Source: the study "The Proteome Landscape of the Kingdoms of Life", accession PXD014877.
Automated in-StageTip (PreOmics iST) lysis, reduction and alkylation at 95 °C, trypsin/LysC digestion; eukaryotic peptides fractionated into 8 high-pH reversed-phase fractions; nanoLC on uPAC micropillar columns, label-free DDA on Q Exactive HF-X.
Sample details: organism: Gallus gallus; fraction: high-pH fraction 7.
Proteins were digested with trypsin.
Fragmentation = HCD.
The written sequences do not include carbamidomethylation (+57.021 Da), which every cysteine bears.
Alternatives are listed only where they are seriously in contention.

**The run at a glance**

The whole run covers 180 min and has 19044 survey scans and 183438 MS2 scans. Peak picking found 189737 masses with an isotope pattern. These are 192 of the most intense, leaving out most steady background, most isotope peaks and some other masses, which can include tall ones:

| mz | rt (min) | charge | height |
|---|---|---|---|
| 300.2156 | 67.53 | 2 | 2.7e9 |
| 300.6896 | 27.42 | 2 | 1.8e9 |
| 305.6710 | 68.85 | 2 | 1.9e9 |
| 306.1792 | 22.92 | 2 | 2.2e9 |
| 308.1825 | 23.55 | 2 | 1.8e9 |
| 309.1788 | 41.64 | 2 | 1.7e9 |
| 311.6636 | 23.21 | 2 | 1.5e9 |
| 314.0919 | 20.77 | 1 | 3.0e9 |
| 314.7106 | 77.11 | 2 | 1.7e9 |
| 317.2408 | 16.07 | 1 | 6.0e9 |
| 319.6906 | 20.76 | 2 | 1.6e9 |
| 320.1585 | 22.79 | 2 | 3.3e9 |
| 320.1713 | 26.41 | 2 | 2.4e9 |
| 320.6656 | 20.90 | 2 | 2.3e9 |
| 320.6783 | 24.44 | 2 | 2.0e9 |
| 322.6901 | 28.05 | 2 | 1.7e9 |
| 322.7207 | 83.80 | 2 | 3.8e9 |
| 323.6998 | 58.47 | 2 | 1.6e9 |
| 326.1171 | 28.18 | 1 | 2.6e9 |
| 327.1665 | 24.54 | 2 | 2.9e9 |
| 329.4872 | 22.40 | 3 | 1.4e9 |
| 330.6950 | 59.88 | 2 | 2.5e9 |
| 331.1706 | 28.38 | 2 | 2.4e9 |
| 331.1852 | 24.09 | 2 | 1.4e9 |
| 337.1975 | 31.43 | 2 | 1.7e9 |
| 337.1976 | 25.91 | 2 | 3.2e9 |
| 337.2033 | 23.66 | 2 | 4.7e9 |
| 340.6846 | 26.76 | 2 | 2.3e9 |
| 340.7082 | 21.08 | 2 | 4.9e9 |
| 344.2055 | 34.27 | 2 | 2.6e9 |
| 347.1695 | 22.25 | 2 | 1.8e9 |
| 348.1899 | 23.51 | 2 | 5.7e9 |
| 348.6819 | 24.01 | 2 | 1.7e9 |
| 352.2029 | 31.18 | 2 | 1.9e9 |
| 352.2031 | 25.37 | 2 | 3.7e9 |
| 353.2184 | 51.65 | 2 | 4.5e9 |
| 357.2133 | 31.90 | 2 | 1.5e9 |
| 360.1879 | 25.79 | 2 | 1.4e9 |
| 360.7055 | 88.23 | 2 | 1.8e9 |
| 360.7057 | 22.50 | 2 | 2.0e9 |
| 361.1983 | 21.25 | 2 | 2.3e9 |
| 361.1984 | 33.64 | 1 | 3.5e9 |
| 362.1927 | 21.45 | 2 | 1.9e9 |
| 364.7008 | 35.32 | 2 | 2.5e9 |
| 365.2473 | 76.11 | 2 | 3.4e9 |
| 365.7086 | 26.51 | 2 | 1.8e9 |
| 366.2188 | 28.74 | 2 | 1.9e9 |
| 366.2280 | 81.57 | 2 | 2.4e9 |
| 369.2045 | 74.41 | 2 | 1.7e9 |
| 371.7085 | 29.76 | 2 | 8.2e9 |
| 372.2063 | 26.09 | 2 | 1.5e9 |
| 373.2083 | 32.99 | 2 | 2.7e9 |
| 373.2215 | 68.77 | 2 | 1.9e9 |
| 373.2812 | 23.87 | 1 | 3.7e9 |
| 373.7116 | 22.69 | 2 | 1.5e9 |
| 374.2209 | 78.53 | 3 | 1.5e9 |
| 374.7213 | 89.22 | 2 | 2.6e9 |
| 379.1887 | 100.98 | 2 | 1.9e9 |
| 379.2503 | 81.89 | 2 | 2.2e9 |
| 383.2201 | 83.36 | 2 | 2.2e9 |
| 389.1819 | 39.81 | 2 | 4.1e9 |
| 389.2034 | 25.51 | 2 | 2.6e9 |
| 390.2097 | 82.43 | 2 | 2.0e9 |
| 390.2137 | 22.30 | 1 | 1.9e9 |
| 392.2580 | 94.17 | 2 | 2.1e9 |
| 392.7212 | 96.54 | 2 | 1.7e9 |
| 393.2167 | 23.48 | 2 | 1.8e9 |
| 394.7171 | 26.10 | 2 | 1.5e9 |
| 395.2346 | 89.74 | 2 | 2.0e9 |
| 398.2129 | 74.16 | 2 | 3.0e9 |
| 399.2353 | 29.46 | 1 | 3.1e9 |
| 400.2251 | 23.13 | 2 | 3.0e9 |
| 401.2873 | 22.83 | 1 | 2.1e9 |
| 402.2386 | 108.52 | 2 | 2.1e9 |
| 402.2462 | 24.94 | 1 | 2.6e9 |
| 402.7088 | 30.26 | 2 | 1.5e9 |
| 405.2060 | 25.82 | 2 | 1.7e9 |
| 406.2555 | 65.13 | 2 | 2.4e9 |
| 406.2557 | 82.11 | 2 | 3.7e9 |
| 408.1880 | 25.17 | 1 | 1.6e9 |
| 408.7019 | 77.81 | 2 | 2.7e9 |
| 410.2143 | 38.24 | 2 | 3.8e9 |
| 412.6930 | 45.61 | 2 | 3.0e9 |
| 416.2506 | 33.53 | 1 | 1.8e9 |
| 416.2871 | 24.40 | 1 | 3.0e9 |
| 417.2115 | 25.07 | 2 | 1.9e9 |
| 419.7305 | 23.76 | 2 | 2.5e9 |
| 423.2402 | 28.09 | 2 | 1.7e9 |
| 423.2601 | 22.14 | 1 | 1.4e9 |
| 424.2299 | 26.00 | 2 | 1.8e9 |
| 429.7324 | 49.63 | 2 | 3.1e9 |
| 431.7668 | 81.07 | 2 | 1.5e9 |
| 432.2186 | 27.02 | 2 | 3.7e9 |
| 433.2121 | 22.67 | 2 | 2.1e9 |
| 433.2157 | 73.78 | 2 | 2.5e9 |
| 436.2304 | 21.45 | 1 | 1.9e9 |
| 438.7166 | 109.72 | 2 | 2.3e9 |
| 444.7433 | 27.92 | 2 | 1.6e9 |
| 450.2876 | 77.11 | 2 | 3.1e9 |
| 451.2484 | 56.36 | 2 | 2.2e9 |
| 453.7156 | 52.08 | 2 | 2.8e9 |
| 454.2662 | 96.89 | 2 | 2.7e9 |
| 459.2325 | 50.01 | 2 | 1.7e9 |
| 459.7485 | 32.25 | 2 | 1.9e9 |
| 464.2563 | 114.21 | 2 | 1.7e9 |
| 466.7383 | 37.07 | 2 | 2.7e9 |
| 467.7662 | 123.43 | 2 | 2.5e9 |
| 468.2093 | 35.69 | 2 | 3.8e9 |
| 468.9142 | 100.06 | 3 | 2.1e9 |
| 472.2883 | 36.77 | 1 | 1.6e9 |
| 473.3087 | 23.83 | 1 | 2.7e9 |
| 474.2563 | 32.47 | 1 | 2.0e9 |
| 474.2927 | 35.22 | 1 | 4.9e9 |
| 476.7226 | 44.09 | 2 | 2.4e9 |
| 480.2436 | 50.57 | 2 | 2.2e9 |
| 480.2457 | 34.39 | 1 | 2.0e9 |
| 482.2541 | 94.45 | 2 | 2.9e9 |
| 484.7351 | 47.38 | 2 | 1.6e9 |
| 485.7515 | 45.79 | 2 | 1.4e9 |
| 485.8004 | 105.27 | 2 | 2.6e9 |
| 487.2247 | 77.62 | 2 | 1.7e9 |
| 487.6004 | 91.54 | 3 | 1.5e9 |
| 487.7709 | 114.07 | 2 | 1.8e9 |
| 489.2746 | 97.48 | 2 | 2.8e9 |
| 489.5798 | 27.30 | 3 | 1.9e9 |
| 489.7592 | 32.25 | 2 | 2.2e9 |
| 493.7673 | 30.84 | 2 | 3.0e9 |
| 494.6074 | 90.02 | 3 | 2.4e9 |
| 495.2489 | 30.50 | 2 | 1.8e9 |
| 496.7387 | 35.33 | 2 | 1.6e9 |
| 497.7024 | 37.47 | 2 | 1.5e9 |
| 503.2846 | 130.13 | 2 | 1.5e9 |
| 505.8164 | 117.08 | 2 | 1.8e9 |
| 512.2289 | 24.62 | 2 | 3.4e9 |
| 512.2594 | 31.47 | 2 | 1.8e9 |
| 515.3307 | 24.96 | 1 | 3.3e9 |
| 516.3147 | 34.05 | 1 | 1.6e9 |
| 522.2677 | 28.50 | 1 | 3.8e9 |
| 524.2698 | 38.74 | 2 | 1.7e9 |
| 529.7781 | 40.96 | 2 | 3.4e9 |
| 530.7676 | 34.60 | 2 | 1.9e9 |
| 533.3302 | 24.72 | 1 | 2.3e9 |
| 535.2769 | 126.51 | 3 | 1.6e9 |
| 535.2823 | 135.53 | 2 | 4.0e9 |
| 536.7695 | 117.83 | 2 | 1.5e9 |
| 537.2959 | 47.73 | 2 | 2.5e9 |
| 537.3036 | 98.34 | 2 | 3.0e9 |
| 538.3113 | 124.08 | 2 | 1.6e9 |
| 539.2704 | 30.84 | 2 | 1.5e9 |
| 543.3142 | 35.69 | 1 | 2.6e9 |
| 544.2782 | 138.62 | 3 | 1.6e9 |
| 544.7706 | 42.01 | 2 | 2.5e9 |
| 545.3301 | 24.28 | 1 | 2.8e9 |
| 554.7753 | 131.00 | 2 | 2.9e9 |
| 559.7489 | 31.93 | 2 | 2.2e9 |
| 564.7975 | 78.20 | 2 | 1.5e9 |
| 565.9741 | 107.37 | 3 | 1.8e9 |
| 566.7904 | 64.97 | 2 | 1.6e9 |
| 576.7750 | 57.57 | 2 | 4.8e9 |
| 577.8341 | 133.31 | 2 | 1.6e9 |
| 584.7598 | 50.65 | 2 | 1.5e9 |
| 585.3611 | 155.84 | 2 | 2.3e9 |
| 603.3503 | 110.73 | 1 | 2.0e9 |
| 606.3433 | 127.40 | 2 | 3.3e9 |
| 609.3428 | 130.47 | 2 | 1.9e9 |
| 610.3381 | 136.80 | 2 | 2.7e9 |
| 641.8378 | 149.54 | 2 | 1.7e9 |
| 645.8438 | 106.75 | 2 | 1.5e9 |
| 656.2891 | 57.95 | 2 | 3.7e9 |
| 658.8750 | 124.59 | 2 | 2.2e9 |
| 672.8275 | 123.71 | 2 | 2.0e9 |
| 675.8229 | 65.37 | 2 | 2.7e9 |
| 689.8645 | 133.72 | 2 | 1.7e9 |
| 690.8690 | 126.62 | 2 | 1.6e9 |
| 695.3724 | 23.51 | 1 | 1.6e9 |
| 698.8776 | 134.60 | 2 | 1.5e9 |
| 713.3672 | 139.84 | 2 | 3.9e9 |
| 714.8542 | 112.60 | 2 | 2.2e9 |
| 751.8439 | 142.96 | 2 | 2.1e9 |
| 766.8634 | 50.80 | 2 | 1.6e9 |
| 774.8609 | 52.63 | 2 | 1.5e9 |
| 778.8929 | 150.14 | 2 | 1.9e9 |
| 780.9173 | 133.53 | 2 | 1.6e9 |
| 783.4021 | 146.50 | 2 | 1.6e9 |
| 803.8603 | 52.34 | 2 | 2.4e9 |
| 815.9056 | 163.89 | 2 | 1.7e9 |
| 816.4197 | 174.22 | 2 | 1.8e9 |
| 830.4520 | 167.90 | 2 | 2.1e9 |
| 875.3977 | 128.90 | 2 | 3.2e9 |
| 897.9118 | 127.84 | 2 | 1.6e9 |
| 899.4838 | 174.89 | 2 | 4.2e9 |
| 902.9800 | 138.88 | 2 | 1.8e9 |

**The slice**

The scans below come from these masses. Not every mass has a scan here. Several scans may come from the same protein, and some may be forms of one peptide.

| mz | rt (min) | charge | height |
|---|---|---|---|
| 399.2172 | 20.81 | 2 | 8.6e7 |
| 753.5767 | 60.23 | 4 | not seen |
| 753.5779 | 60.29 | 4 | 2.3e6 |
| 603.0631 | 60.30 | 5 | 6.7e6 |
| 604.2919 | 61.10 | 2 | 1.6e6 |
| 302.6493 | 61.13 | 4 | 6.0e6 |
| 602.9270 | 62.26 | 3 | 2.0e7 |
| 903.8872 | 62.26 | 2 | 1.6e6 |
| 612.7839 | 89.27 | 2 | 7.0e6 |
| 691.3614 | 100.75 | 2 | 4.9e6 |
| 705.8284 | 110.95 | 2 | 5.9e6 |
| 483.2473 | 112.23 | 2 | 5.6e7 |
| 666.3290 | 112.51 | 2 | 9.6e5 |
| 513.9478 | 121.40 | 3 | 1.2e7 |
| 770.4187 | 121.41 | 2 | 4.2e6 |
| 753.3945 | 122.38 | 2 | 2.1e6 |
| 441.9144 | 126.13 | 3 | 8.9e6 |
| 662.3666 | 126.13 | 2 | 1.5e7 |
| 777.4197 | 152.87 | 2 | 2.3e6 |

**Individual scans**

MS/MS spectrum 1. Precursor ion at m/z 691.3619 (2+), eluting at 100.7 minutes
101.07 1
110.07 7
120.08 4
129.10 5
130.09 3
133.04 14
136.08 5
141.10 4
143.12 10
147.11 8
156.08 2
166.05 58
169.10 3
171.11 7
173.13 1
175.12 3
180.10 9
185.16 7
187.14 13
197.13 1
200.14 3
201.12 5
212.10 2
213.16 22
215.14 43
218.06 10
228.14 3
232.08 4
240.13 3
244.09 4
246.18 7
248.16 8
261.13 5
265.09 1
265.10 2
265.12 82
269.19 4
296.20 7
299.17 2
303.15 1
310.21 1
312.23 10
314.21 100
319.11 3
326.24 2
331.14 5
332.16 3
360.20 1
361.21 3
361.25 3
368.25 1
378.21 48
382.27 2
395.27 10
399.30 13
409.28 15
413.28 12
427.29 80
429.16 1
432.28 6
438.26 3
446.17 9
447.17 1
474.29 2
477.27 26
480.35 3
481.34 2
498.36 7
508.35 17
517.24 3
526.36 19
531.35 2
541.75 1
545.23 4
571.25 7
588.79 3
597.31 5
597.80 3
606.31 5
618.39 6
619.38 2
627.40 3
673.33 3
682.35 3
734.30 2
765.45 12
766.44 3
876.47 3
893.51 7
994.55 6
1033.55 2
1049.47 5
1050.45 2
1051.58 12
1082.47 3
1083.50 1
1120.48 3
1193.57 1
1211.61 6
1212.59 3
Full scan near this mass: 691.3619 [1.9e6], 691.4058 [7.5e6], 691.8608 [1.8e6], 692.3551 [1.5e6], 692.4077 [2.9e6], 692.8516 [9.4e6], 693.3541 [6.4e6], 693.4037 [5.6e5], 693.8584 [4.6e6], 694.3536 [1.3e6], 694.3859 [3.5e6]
Annotation: y1 = 147.11, y2 = 248.16, y3 = 361.25, y4 = 432.28, y5 = 531.35, y7 = 765.45, y8 = 893.51, y9 = 994.55, y10 = 1051.58, y11 = 1211.61, y11^2+ = 606.31, b2 = 171.11, b3 = 331.14, y1-18 = 129.10, y1-17 = 130.09, y11-18^2+ = 597.31, y11-17^2+ = 597.80, a2 = 143.12, a3 = 303.15, imm. Q = 101.07, imm. F = 120.08, imm. C(cam) = 133.04
Suggested sequence: VACGTQFSVALTK
Posterior probability: 90%

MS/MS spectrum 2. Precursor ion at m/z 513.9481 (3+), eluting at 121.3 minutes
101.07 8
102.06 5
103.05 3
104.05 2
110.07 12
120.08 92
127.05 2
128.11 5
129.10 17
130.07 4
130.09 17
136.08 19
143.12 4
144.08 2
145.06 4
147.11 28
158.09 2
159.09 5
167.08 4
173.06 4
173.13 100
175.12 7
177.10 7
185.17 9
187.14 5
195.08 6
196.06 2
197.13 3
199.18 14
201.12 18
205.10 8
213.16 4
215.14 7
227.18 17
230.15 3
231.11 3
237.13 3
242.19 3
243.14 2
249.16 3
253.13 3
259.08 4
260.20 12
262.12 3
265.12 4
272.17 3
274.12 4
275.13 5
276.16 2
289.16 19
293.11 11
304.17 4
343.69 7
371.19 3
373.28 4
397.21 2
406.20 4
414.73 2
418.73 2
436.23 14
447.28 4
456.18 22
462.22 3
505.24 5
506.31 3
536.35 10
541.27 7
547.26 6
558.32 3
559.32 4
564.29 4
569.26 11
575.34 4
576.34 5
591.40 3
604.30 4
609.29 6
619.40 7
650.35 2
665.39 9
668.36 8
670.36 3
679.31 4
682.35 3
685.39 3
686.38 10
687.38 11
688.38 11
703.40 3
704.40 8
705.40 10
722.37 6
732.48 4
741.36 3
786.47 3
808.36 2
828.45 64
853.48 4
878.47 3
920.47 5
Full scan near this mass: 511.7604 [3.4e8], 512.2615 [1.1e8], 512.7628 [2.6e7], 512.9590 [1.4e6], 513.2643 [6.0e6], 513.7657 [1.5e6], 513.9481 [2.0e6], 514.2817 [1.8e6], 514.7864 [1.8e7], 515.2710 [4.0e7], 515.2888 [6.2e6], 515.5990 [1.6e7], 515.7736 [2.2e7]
Annotation: y1 = 175.12, y3 = 289.16, y4 = 436.23, y5 = 564.29, y7 = 808.36, b2 = 213.16, b5 = 506.31, b6 = 619.40, b7 = 732.48, y1-17 = 158.09, y5-17 = 547.26, a2 = 185.17, a6 = 591.40, internal-FGG = 262.12, imm. Q = 101.07, imm. E = 102.06, imm. H = 110.07, imm. F = 120.08
Suggested sequence: LVVHGLLEDQFGGR
Posterior probability: 99%
Further peaks fit a co-eluting peptide: FGVLFADEK (2+, m/z 513.27): y1 = 147.11, b2 = 205.10, y2 = 276.16, b3 = 304.17, y4 = 462.22, y5 = 609.29, y6 = 722.37, y8 = 878.47

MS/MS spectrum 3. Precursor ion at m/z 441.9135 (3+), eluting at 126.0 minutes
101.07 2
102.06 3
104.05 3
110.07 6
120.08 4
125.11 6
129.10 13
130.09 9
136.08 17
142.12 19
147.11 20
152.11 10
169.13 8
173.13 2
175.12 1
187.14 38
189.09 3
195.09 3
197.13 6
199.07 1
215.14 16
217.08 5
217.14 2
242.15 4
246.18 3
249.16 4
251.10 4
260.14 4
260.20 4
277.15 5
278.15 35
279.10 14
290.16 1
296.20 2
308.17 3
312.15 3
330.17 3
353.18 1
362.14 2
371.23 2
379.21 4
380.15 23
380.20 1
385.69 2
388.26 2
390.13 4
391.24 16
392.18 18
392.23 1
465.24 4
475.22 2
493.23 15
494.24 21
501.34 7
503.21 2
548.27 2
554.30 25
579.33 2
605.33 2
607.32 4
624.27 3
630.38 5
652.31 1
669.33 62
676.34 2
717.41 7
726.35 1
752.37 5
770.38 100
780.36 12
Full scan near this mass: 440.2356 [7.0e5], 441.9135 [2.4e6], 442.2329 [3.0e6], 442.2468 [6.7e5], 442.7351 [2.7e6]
Annotation: y1 = 147.11, y2 = 260.20, y3 = 388.26, y4 = 501.34, y5 = 630.38, y6 = 717.41, b2 = 195.09, b3 = 308.17, b4 = 379.21, b5 = 494.24, b6 = 607.32, y1-18 = 129.10, y1-17 = 130.09, y3-17 = 371.23, b3-18 = 290.16, b7-18 = 676.34, a6 = 579.33, imm. Q = 101.07, imm. E = 102.06, imm. H = 110.07
Suggested sequence: HGLADLSELQLK
Posterior probability: 99%

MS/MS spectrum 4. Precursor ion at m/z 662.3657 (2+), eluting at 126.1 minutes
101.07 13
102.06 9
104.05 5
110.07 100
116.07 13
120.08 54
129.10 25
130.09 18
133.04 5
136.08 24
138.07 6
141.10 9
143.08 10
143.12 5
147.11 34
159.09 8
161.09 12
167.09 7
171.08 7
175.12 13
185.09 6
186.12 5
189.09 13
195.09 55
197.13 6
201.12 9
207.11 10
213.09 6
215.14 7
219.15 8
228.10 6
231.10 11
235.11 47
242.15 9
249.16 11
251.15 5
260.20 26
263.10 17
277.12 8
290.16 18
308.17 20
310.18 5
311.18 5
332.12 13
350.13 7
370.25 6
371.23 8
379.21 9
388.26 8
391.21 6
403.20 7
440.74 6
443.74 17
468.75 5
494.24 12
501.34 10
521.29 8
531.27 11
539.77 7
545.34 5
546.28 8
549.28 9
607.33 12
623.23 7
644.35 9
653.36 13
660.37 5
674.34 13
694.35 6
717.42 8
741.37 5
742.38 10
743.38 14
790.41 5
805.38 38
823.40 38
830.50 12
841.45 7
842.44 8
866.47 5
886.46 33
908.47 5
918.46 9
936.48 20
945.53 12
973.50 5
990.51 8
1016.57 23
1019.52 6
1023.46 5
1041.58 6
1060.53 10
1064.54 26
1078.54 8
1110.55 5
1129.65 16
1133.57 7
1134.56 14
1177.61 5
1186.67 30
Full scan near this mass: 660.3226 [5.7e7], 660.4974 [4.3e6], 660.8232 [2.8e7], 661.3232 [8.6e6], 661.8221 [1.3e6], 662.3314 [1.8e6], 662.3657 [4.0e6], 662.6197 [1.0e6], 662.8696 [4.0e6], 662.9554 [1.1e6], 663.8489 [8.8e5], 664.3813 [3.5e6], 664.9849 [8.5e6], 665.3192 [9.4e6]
Same neutral mass as scan 3, in a different charge state and at about the same time. Recurring here: scan 3's b3, b4, b5, b6, y1, y2, y3 and y4.
Annotation: y1 = 147.11, y2 = 260.20, y3 = 388.26, y4 = 501.34, y7 = 830.50, y8 = 945.53, y9 = 1016.57, y10 = 1129.65, y11 = 1186.67, b2 = 195.09, b3 = 308.17, b4 = 379.21, b5 = 494.24, b6 = 607.33, b7 = 694.35, b8 = 823.40, b9 = 936.48, b9^2+ = 468.75, b10 = 1064.54, b11 = 1177.61, y1-18 = 129.10, y1-17 = 130.09, y3-18 = 370.25, y3-17 = 371.23, b3-18 = 290.16, b8-18 = 805.38, b8-18^2+ = 403.20, a2 = 167.09, p-18^2+ = 653.36, internal-LS = 201.12, internal-LQ = 242.15, imm. Q = 101.07, imm. E = 102.06, imm. H = 110.07
Suggested sequence: HGLADLSELQLK
Posterior probability: 99%

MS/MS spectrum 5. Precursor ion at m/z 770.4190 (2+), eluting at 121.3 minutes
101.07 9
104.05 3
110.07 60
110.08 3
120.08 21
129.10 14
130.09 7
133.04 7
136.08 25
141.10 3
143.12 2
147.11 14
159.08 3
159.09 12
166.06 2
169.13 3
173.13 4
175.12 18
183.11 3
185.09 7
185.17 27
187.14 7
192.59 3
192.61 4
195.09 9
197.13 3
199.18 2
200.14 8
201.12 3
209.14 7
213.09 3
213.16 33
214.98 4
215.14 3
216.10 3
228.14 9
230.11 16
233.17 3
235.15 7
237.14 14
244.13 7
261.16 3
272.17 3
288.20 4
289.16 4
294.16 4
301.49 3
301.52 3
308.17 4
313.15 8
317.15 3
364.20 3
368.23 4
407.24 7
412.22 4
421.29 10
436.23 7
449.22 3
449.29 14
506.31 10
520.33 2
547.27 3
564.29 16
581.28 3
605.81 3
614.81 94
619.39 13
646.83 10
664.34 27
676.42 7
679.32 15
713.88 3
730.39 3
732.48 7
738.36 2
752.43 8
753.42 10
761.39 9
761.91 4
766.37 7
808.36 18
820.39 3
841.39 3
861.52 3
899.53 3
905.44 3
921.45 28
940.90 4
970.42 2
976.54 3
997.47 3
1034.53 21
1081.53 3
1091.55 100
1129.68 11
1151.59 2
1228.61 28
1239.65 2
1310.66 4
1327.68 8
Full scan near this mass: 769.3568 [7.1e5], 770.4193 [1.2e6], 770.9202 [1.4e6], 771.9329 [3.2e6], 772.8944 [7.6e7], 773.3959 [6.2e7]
Same neutral mass as scan 2, at another charge and at about the same time. Recurring here: scan 2's b5, b6, b7, y1, y3, y4, y5 and y7.
Annotation: y1 = 175.12, y3 = 289.16, y4 = 436.23, y5 = 564.29, y6 = 679.32, y7 = 808.36, y8 = 921.45, y9 = 1034.53, y10 = 1091.55, y11 = 1228.61, y11^2+ = 614.81, y12 = 1327.68, y12^2+ = 664.34, y13^2+ = 713.88, b2 = 213.16, b4 = 449.29, b5 = 506.31, b6 = 619.39, b7 = 732.48, b8 = 861.52, b9 = 976.54, y5-17 = 547.27, y11-18^2+ = 605.81, y12-17 = 1310.66, a2 = 185.17, a4 = 421.29, p-17^2+ = 761.91, internal-HG = 195.09, internal-VH-28 = 209.14, internal-VH = 237.14, internal-VHG = 294.16, internal-HGL = 308.17, internal-VHGL = 407.24, imm. Q = 101.07, imm. H = 110.07, imm. F = 120.08
Suggested sequence: LVVHGLLEDQFGGR
Posterior probability: 99%

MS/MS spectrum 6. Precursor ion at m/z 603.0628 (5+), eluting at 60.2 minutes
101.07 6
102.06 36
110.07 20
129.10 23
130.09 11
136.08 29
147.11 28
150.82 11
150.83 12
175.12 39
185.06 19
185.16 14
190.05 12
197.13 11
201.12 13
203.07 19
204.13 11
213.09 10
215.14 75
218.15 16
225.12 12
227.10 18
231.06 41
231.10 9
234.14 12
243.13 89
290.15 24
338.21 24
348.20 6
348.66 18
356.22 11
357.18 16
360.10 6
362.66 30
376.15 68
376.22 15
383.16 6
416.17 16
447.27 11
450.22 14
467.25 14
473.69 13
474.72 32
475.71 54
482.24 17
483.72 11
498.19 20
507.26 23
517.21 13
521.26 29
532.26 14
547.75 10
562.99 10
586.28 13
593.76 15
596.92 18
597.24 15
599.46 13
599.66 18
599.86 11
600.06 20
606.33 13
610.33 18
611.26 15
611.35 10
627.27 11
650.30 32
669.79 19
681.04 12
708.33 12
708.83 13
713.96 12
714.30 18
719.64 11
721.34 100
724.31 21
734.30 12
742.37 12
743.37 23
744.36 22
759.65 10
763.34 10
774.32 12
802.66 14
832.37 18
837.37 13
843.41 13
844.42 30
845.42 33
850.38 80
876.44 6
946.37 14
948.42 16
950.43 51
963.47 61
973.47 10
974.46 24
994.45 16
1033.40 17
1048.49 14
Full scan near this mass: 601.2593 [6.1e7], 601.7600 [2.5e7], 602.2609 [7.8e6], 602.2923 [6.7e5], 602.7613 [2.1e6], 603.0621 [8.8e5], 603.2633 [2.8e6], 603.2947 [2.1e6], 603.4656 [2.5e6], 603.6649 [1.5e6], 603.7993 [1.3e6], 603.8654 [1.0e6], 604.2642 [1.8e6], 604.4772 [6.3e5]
Annotation: y1 = 147.11, y2 = 204.13, y4 = 376.22, y5 = 507.26, y6 = 606.33, y12^2+ = 708.33, y15^3+ = 596.92, y19^3+ = 763.34, b6 = 724.31, b6^2+ = 362.66, b7 = 837.37, b8^2+ = 483.72, b9^2+ = 547.75, b11^2+ = 669.79, b12^2+ = 734.30, b17^3+ = 713.96, b18^3+ = 759.65, b19^3+ = 802.66, y1-18 = 129.10, y1-17 = 130.09, b8-18 = 948.42, b8-18^2+ = 474.72, p-18^5+ = 599.46, p-17^5+ = 599.66, imm. Q = 101.07, imm. E = 102.06, imm. H = 110.07, p-17^5+ isotope = 599.86, p-17^5+ 2nd isotope = 600.06, y12^2+ isotope = 708.83, b17^3+ isotope = 714.30
Suggested sequence: DREEGHIEQEDEEEEREHEVMTAGK
Posterior probability: 99%
Further peaks fit a co-eluting peptide: ELLEAEASESK (2+, m/z 603.30): y2 = 234.14, b2 = 243.13, b3 = 356.22, y4 = 450.22, y5 = 521.26, y6 = 650.30, y7 = 721.34, b8 = 843.41, y8 = 850.38, y9 = 963.47

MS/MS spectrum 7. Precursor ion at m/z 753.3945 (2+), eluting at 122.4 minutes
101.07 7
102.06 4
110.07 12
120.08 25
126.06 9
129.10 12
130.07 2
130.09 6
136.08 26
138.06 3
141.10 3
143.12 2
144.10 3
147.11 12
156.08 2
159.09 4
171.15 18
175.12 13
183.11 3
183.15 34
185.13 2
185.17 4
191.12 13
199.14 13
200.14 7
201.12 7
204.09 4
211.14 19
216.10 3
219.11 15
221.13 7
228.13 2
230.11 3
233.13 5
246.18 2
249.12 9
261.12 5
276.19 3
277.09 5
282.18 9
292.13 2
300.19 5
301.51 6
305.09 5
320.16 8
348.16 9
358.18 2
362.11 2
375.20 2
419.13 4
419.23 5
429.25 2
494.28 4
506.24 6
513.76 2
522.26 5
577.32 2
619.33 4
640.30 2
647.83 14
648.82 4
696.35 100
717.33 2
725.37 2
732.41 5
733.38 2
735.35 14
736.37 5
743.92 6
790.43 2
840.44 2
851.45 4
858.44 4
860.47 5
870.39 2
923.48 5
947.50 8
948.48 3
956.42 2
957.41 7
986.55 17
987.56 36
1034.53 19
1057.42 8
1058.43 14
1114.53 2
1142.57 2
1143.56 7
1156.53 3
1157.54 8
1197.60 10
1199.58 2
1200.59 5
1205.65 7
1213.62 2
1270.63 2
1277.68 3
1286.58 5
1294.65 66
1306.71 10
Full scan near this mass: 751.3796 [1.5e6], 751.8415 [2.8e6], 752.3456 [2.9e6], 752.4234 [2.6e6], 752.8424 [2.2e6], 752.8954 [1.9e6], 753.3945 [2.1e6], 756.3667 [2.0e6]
Annotation: y1 = 175.12, y3 = 375.20, y4 = 506.24, y5 = 619.33, y6 = 732.41, y7 = 860.47, y8 = 947.50, y9 = 1034.53, y10 = 1197.60, y11 = 1294.65, y11^2+ = 647.83, y12^2+ = 696.35, b2 = 211.14, a2 = 183.15, internal-PYS = 348.16, internal-PPY = 358.18, internal-LIMA = 429.25, imm. Q = 101.07, imm. E = 102.06, imm. Y = 136.08
Suggested sequence: LPPYSSQLIMAER selected as M+1
Posterior probability: 99%

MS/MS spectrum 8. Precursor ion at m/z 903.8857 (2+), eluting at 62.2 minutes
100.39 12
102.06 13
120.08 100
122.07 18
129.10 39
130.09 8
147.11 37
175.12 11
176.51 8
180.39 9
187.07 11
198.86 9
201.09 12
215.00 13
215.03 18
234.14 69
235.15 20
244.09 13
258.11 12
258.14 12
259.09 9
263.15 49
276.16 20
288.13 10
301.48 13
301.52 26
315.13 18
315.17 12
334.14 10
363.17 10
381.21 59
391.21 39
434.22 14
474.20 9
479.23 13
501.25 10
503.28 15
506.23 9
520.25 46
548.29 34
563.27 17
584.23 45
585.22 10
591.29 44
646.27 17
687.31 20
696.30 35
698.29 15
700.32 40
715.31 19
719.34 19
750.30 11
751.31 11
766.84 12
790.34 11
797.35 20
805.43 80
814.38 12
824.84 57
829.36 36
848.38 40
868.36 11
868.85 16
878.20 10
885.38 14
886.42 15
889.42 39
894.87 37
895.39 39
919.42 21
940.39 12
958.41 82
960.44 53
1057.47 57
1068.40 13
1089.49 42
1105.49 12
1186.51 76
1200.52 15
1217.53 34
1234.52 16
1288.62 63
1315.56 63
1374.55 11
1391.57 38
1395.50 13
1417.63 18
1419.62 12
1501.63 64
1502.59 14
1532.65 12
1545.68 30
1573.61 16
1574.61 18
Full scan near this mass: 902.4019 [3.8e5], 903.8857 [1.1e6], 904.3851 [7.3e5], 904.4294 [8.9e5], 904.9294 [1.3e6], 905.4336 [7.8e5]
Annotation: y1 = 147.11, y2 = 234.14, y4 = 434.22, y5 = 563.27, y6 = 700.32, y7 = 829.36, y8 = 958.41, y9 = 1057.47, y10 = 1186.51, y11 = 1315.56, y13 = 1501.63, y13^2+ = 751.31, y14^2+ = 824.84, y15^2+ = 868.36, b4 = 363.17, b7 = 750.30, b14 = 1573.61, y1-18 = 129.10, y1-17 = 130.09, y8-18 = 940.39, y9-18^2+ = 520.25, b3-18 = 288.13, b5-18 = 474.20, p-18^2+ = 894.87, internal-FGE = 334.14, imm. E = 102.06, imm. F = 120.08, b14 isotope = 1574.61
Suggested sequence: ASFGEEEVEEHEAESK
Posterior probability: 99%

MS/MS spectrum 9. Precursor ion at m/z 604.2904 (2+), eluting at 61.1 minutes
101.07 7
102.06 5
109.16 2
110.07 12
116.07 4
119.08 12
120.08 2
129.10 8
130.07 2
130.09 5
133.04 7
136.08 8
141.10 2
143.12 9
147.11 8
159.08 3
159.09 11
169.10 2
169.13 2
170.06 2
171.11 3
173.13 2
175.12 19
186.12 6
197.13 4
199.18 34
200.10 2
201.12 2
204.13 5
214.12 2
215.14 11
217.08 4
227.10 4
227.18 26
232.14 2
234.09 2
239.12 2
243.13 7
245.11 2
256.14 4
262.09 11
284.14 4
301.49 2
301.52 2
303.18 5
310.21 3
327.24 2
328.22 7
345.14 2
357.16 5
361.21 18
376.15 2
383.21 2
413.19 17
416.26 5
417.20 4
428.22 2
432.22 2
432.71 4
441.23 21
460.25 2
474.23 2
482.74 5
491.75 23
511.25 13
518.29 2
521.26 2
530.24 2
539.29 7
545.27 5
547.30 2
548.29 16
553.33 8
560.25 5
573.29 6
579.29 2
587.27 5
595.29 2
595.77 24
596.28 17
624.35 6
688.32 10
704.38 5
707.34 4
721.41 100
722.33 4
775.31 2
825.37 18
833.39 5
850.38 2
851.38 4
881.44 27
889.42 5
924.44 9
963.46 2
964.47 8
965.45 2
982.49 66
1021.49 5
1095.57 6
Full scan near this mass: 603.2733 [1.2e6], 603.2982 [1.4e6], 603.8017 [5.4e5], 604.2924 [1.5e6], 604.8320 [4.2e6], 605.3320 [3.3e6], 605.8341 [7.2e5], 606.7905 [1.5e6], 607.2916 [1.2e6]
Annotation: y1 = 175.12, y4 = 573.29, y5 = 688.32, y6 = 825.37, y6^2+ = 413.19, y7 = 924.44, y8 = 1021.49, y8^2+ = 511.25, b2 = 284.14, b3 = 383.21, a2 = 256.14, p-18^2+ = 595.29, p-17^2+ = 595.77, imm. H = 110.07, imm. F = 120.08, imm. W = 159.09
Suggested sequence: WPVHDFNHR
Posterior probability: 99%

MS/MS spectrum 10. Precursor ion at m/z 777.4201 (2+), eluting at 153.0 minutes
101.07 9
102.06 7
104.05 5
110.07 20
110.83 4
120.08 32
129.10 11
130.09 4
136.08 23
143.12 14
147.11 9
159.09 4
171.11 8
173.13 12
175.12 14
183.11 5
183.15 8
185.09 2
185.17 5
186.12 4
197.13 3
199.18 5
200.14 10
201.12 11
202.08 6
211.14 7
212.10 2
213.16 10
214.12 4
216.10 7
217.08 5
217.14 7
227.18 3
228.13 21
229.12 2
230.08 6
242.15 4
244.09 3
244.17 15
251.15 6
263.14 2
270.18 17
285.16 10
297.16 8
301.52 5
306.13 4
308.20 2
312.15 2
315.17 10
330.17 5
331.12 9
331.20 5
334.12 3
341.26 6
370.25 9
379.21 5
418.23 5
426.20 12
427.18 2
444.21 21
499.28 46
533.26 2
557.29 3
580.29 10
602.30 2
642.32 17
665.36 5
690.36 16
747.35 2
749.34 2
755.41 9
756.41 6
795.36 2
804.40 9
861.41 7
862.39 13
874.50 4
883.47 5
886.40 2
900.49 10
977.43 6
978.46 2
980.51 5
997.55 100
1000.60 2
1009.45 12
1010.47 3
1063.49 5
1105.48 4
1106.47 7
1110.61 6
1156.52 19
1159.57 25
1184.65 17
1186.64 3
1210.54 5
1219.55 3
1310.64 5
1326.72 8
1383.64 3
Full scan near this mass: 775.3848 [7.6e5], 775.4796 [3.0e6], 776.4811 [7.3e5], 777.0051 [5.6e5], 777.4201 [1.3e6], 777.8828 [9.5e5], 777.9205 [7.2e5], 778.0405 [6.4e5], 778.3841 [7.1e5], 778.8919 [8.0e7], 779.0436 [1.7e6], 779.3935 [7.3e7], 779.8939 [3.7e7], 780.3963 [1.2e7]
Annotation: y1 = 175.12, y6 = 690.36, y8 = 900.49, y9 = 997.55, y9^2+ = 499.28, y12 = 1326.72, b2 = 228.13, b3 = 315.17, b4 = 444.21, b5 = 557.29, y8-17 = 883.47, b3-18 = 297.16, b4-18 = 426.20, b4-17 = 427.18, a2 = 200.14, internal-IPP = 308.20, internal-SEI-18 = 312.15, internal-SEI = 330.17, internal-NSE = 331.12, imm. E = 102.06, imm. F = 120.08
Suggested sequence: INSEIPPLPFPSSR
Posterior probability: 99%

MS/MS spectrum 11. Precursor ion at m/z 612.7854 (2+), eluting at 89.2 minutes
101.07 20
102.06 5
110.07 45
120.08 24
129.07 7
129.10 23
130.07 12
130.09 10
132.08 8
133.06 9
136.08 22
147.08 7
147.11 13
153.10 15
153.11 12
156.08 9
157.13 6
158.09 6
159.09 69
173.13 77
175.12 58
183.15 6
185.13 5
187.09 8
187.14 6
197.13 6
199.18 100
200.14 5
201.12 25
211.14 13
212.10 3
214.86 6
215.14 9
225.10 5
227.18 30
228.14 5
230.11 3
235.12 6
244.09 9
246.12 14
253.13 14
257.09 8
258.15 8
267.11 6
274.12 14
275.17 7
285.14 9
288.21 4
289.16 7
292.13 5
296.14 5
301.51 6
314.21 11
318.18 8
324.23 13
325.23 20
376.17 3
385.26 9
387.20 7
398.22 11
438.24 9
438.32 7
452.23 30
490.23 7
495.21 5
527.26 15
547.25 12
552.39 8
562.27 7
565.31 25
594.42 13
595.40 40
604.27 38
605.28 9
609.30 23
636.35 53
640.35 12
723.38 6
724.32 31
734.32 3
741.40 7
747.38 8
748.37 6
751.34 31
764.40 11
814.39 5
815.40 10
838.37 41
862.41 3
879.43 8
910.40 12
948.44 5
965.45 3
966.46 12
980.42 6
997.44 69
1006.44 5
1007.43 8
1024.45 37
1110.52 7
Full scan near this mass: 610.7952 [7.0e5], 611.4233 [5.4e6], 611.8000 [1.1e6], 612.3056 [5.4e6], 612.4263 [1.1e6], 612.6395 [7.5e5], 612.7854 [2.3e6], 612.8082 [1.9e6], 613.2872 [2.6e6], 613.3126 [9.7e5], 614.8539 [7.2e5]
Annotation: y1 = 147.11, y3 = 318.18, y5 = 490.23, y6 = 547.25, y7 = 604.27, y8 = 751.34, y9 = 838.37, y10 = 1024.45, b2 = 201.12, b3 = 387.20, y1-18 = 129.10, y1-17 = 130.09, y8-17 = 734.32, y10-18 = 1006.44, y10-17 = 1007.43, a2 = 173.13, internal-SFG-18 = 274.12, internal-SFG = 292.13, imm. F = 120.08, imm. W = 159.09
Suggested sequence: TVWSFGGGDNGK
Posterior probability: 99%

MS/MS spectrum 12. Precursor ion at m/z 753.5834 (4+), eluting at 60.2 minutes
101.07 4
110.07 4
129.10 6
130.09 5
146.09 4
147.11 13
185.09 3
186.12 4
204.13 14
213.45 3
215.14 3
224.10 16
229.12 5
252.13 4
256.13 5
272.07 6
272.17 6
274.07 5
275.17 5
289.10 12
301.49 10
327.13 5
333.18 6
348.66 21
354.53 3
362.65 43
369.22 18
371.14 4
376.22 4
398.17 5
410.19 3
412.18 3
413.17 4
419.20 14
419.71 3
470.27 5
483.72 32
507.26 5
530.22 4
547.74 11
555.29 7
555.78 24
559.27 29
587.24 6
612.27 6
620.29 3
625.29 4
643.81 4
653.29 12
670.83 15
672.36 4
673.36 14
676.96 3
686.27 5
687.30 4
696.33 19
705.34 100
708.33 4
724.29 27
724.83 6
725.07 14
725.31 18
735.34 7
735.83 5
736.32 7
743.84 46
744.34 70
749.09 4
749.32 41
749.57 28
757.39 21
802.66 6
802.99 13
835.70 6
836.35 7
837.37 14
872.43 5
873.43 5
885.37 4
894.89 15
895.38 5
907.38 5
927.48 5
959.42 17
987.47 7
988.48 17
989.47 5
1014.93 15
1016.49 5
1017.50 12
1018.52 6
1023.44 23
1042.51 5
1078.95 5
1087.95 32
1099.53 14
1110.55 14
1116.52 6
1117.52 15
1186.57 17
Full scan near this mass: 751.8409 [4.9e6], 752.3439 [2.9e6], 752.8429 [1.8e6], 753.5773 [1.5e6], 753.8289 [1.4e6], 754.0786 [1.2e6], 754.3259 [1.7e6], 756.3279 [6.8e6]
Same neutral mass as scan 6, in a different charge state and at about the same time. The peaks in common include that scan's b8^2+, b9^2+, b19^3+, y1, y2, y4, y5 and y12^2+.
Annotation: y1 = 147.11, y2 = 204.13, y3 = 275.17, y4 = 376.22, y5 = 507.26, y8 = 872.43, y11^2+ = 643.81, y12^2+ = 708.33, y15^2+ = 894.89, y16^2+ = 959.42, y17^2+ = 1023.44, y18^2+ = 1087.95, b4 = 530.22, b5 = 587.24, b6 = 724.29, b6^2+ = 362.65, b7 = 837.37, b7^2+ = 419.20, b8^2+ = 483.72, b9^2+ = 547.74, b10^2+ = 612.27, b19^3+ = 802.66, b20^3+ = 835.70, y1-18 = 129.10, y1-17 = 130.09, y2-18 = 186.12, y17-17^2+ = 1014.93, y18-18^2+ = 1078.95, b7-18^2+ = 410.19, p-18^4+ = 749.09, p-17^4+ = 749.32, imm. Q = 101.07, imm. H = 110.07, p-17^4+ isotope = 749.57, b19^3+ isotope = 802.99, y8 isotope = 873.43
Suggested sequence: DREEGHIEQEDEEEEREHEVMTAGK
Posterior probability: 90%

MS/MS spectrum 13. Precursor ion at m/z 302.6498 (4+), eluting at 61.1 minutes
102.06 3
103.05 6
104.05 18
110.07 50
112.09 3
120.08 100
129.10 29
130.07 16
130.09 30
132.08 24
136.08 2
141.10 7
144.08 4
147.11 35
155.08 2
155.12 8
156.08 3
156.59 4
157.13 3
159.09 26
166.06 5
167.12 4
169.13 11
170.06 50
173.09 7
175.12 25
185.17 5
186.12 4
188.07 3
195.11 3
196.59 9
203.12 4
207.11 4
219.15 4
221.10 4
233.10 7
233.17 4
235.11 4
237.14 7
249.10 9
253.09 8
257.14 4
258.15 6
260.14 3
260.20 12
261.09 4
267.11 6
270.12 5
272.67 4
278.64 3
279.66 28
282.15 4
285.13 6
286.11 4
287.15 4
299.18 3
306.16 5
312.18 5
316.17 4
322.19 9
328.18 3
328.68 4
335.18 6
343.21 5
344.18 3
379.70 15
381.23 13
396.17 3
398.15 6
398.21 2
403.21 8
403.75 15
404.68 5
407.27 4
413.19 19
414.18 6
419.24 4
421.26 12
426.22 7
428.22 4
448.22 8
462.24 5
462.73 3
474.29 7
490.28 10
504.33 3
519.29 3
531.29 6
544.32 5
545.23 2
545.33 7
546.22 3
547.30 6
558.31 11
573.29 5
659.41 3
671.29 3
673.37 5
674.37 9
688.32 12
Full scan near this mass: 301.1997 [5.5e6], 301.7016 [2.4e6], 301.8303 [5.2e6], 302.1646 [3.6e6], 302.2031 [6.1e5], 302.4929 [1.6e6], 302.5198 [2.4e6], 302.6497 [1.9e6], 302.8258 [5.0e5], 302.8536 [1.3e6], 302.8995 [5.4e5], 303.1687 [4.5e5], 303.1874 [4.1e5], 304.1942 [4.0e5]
The same neutral mass as scan 9, at another charge and at about the same time. Recurring here: scan 9's y1, y4, y5 and y6^2+.
Annotation: y1 = 175.12, y2 = 312.18, y2^2+ = 156.59, y3 = 426.22, y4 = 573.29, y4^2+ = 287.15, y5 = 688.32, y6^2+ = 413.19, y7^2+ = 462.73, y4-17^2+ = 278.64, y5-17 = 671.29, y6-17^2+ = 404.68, imm. H = 110.07, imm. R-17 = 112.09, imm. F = 120.08, imm. W = 159.09
Suggested sequence: WPVHDFNHR
Posterior probability: 99%

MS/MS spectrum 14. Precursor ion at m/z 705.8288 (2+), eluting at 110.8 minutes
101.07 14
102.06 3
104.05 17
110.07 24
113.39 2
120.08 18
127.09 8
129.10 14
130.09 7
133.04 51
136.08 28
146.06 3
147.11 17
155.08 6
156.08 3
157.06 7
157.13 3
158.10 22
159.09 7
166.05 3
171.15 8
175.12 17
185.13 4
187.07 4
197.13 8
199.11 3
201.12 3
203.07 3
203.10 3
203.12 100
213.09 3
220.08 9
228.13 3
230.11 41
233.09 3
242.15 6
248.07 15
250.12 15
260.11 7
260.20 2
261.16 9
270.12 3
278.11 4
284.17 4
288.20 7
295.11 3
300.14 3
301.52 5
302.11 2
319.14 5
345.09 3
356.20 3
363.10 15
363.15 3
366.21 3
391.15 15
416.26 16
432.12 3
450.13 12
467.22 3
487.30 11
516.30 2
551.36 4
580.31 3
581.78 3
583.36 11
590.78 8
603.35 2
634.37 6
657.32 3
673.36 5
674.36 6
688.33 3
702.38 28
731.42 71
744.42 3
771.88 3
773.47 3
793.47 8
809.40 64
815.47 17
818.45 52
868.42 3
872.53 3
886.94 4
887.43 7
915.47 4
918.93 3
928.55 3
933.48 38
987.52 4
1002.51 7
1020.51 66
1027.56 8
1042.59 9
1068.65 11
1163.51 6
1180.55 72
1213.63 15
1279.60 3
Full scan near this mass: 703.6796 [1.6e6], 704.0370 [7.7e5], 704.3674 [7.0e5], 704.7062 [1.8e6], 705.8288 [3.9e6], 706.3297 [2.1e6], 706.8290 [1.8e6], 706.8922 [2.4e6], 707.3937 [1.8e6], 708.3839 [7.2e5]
Annotation: y1 = 175.12, y2 = 288.20, y4 = 416.26, y5 = 487.30, y6 = 634.37, y7 = 731.42, y7^2+ = 366.21, y8 = 818.45, y9 = 933.48, y10 = 1020.51, y11 = 1180.55, y11^2+ = 590.78, b3 = 391.15, y9-18 = 915.47, y10-18 = 1002.51, y11-17 = 1163.51, y11-18^2+ = 581.78, a2 = 203.12, internal-AL-28 = 157.13, internal-AL = 185.13, internal-SD = 203.07, internal-CS-28 = 220.08, internal-GAL = 242.15, internal-CS = 248.07, internal-VC = 260.11, internal-CSD-18 = 345.09, internal-CSD = 363.10, internal-CSDS = 450.13, imm. M = 104.05, imm. F = 120.08, imm. C(cam) = 133.04
Suggested sequence: MVCSDSPFAGALR
Posterior probability: 75%
Lower-ranked matches: MVCSDSPFAGAIR (25%)

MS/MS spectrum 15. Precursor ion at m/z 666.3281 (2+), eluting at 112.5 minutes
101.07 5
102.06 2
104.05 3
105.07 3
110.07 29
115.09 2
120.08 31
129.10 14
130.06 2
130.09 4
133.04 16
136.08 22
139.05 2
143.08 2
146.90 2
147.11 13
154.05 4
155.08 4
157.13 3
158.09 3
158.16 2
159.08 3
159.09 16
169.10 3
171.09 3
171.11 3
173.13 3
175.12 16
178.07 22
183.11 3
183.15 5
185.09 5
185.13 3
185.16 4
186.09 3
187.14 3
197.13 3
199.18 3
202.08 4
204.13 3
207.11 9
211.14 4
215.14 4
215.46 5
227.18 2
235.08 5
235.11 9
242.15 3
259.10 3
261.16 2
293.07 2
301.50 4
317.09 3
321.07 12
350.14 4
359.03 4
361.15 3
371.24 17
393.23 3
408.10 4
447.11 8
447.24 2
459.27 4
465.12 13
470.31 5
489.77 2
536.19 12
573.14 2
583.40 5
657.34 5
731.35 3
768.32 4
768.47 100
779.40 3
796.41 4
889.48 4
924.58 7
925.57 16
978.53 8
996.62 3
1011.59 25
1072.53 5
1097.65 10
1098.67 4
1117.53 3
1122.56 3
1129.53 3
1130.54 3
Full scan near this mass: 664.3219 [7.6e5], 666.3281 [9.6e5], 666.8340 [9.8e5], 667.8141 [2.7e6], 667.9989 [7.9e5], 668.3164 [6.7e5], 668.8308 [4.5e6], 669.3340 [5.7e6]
Annotation: y1 = 175.12, y4 = 459.27, y7 = 768.47, y10 = 1011.59, b2 = 321.07, b3 = 408.10, b4 = 465.12, y1-17 = 158.09, b4-18 = 447.11, a1 = 133.04, a2 = 293.07
Suggested sequence: CCSGVPLVGNLR
Posterior probability: 60%

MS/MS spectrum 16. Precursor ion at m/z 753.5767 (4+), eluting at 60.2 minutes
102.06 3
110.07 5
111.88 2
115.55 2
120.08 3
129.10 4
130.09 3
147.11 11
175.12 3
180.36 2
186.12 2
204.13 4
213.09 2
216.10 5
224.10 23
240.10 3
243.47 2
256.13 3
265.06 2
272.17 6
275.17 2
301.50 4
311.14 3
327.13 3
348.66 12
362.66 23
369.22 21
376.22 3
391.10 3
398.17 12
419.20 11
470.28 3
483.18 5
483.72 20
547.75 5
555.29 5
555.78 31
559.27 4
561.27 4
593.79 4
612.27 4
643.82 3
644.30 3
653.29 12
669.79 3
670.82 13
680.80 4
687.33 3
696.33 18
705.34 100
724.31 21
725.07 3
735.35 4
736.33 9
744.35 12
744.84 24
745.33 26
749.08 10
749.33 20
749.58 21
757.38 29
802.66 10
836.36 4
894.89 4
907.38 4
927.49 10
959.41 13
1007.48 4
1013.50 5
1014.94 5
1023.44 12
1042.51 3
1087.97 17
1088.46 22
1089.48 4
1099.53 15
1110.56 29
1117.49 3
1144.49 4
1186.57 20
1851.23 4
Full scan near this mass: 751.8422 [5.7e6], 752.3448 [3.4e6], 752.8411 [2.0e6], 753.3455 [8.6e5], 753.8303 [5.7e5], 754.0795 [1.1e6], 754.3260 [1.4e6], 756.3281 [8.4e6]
The same neutral mass as scan 6, in a different charge state and at about the same time. Shared peaks include scan 6's b6^2+, b8^2+, b9^2+, b11^2+, b19^3+, y1, y2 and y4.
Annotation: y1 = 147.11, y2 = 204.13, y3 = 275.17, y4 = 376.22, y11^2+ = 643.82, y15^2+ = 894.89, y16^2+ = 959.41, y17^2+ = 1023.44, y18^2+ = 1087.97, y19^2+ = 1144.49, b6 = 724.31, b6^2+ = 362.66, b7^2+ = 419.20, b8^2+ = 483.72, b9^2+ = 547.75, b10^2+ = 612.27, b11^2+ = 669.79, b19^3+ = 802.66, y1-18 = 129.10, y1-17 = 130.09, y2-18 = 186.12, y17-17^2+ = 1014.94, p-18^4+ = 749.08, p-17^4+ = 749.33, imm. E = 102.06, imm. H = 110.07, p-17^4+ isotope = 749.58
Suggested sequence: DREEGHIEQEDEEEEREHEVMTAGK
Posterior probability: 99%

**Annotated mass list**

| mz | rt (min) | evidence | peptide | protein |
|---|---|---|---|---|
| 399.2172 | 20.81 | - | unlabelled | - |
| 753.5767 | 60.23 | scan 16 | DREEGHIEQEDEEEEREHEVMTAGK | HERC1 |
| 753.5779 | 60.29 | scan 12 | DREEGHIEQEDEEEEREHEVMTAGK | HERC1 |
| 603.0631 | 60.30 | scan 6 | DREEGHIEQEDEEEEREHEVMTAGK | HERC1 |
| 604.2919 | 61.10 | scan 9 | WPVHDFNHR | HERC1 |
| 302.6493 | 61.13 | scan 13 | WPVHDFNHR | HERC1 |
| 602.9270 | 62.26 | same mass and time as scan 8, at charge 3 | ASFGEEEVEEHEAESK | HERC1 |
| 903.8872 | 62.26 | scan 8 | ASFGEEEVEEHEAESK | HERC1 |
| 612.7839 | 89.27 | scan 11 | TVWSFGGGDNGK | HERC1 |
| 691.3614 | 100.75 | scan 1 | VACGTQFSVALTK | HERC1 |
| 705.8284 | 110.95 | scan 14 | MVCSDSPFAGALR (I or L uncertain) | HERC1 |
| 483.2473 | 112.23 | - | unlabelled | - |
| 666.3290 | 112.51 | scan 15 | CCSGVPLVGNLR (uncertain) | HERC1, if the peptide is right |
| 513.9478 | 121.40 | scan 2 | LVVHGLLEDQFGGR | HERC1 |
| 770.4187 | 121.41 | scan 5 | LVVHGLLEDQFGGR | HERC1 |
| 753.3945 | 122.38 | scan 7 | LPPYSSQLIMAER selected as M+1 | HERC1 |
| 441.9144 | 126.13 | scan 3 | HGLADLSELQLK | HERC1 |
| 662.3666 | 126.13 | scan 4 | HGLADLSELQLK | HERC1 |
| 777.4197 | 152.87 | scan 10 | INSEIPPLPFPSSR | HERC1 |

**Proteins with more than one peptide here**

- Scans 1, 2, 3, 4, 5, 6, 7, 8, 9, 10, 11, 12, 13, 14 and 16: 10 peptides of HECT-type E3 ubiquitin transferase (HERC1, A0A8V1A1N8). These scans cover residues 92-104, 582-593, 772-785, 1360-1384, 1861-1876, 2094-2102, 2285-2296, 2598-2611, 4260-4272 and 4833-4845 of its 4877 residues. Scan 15 may belong here too.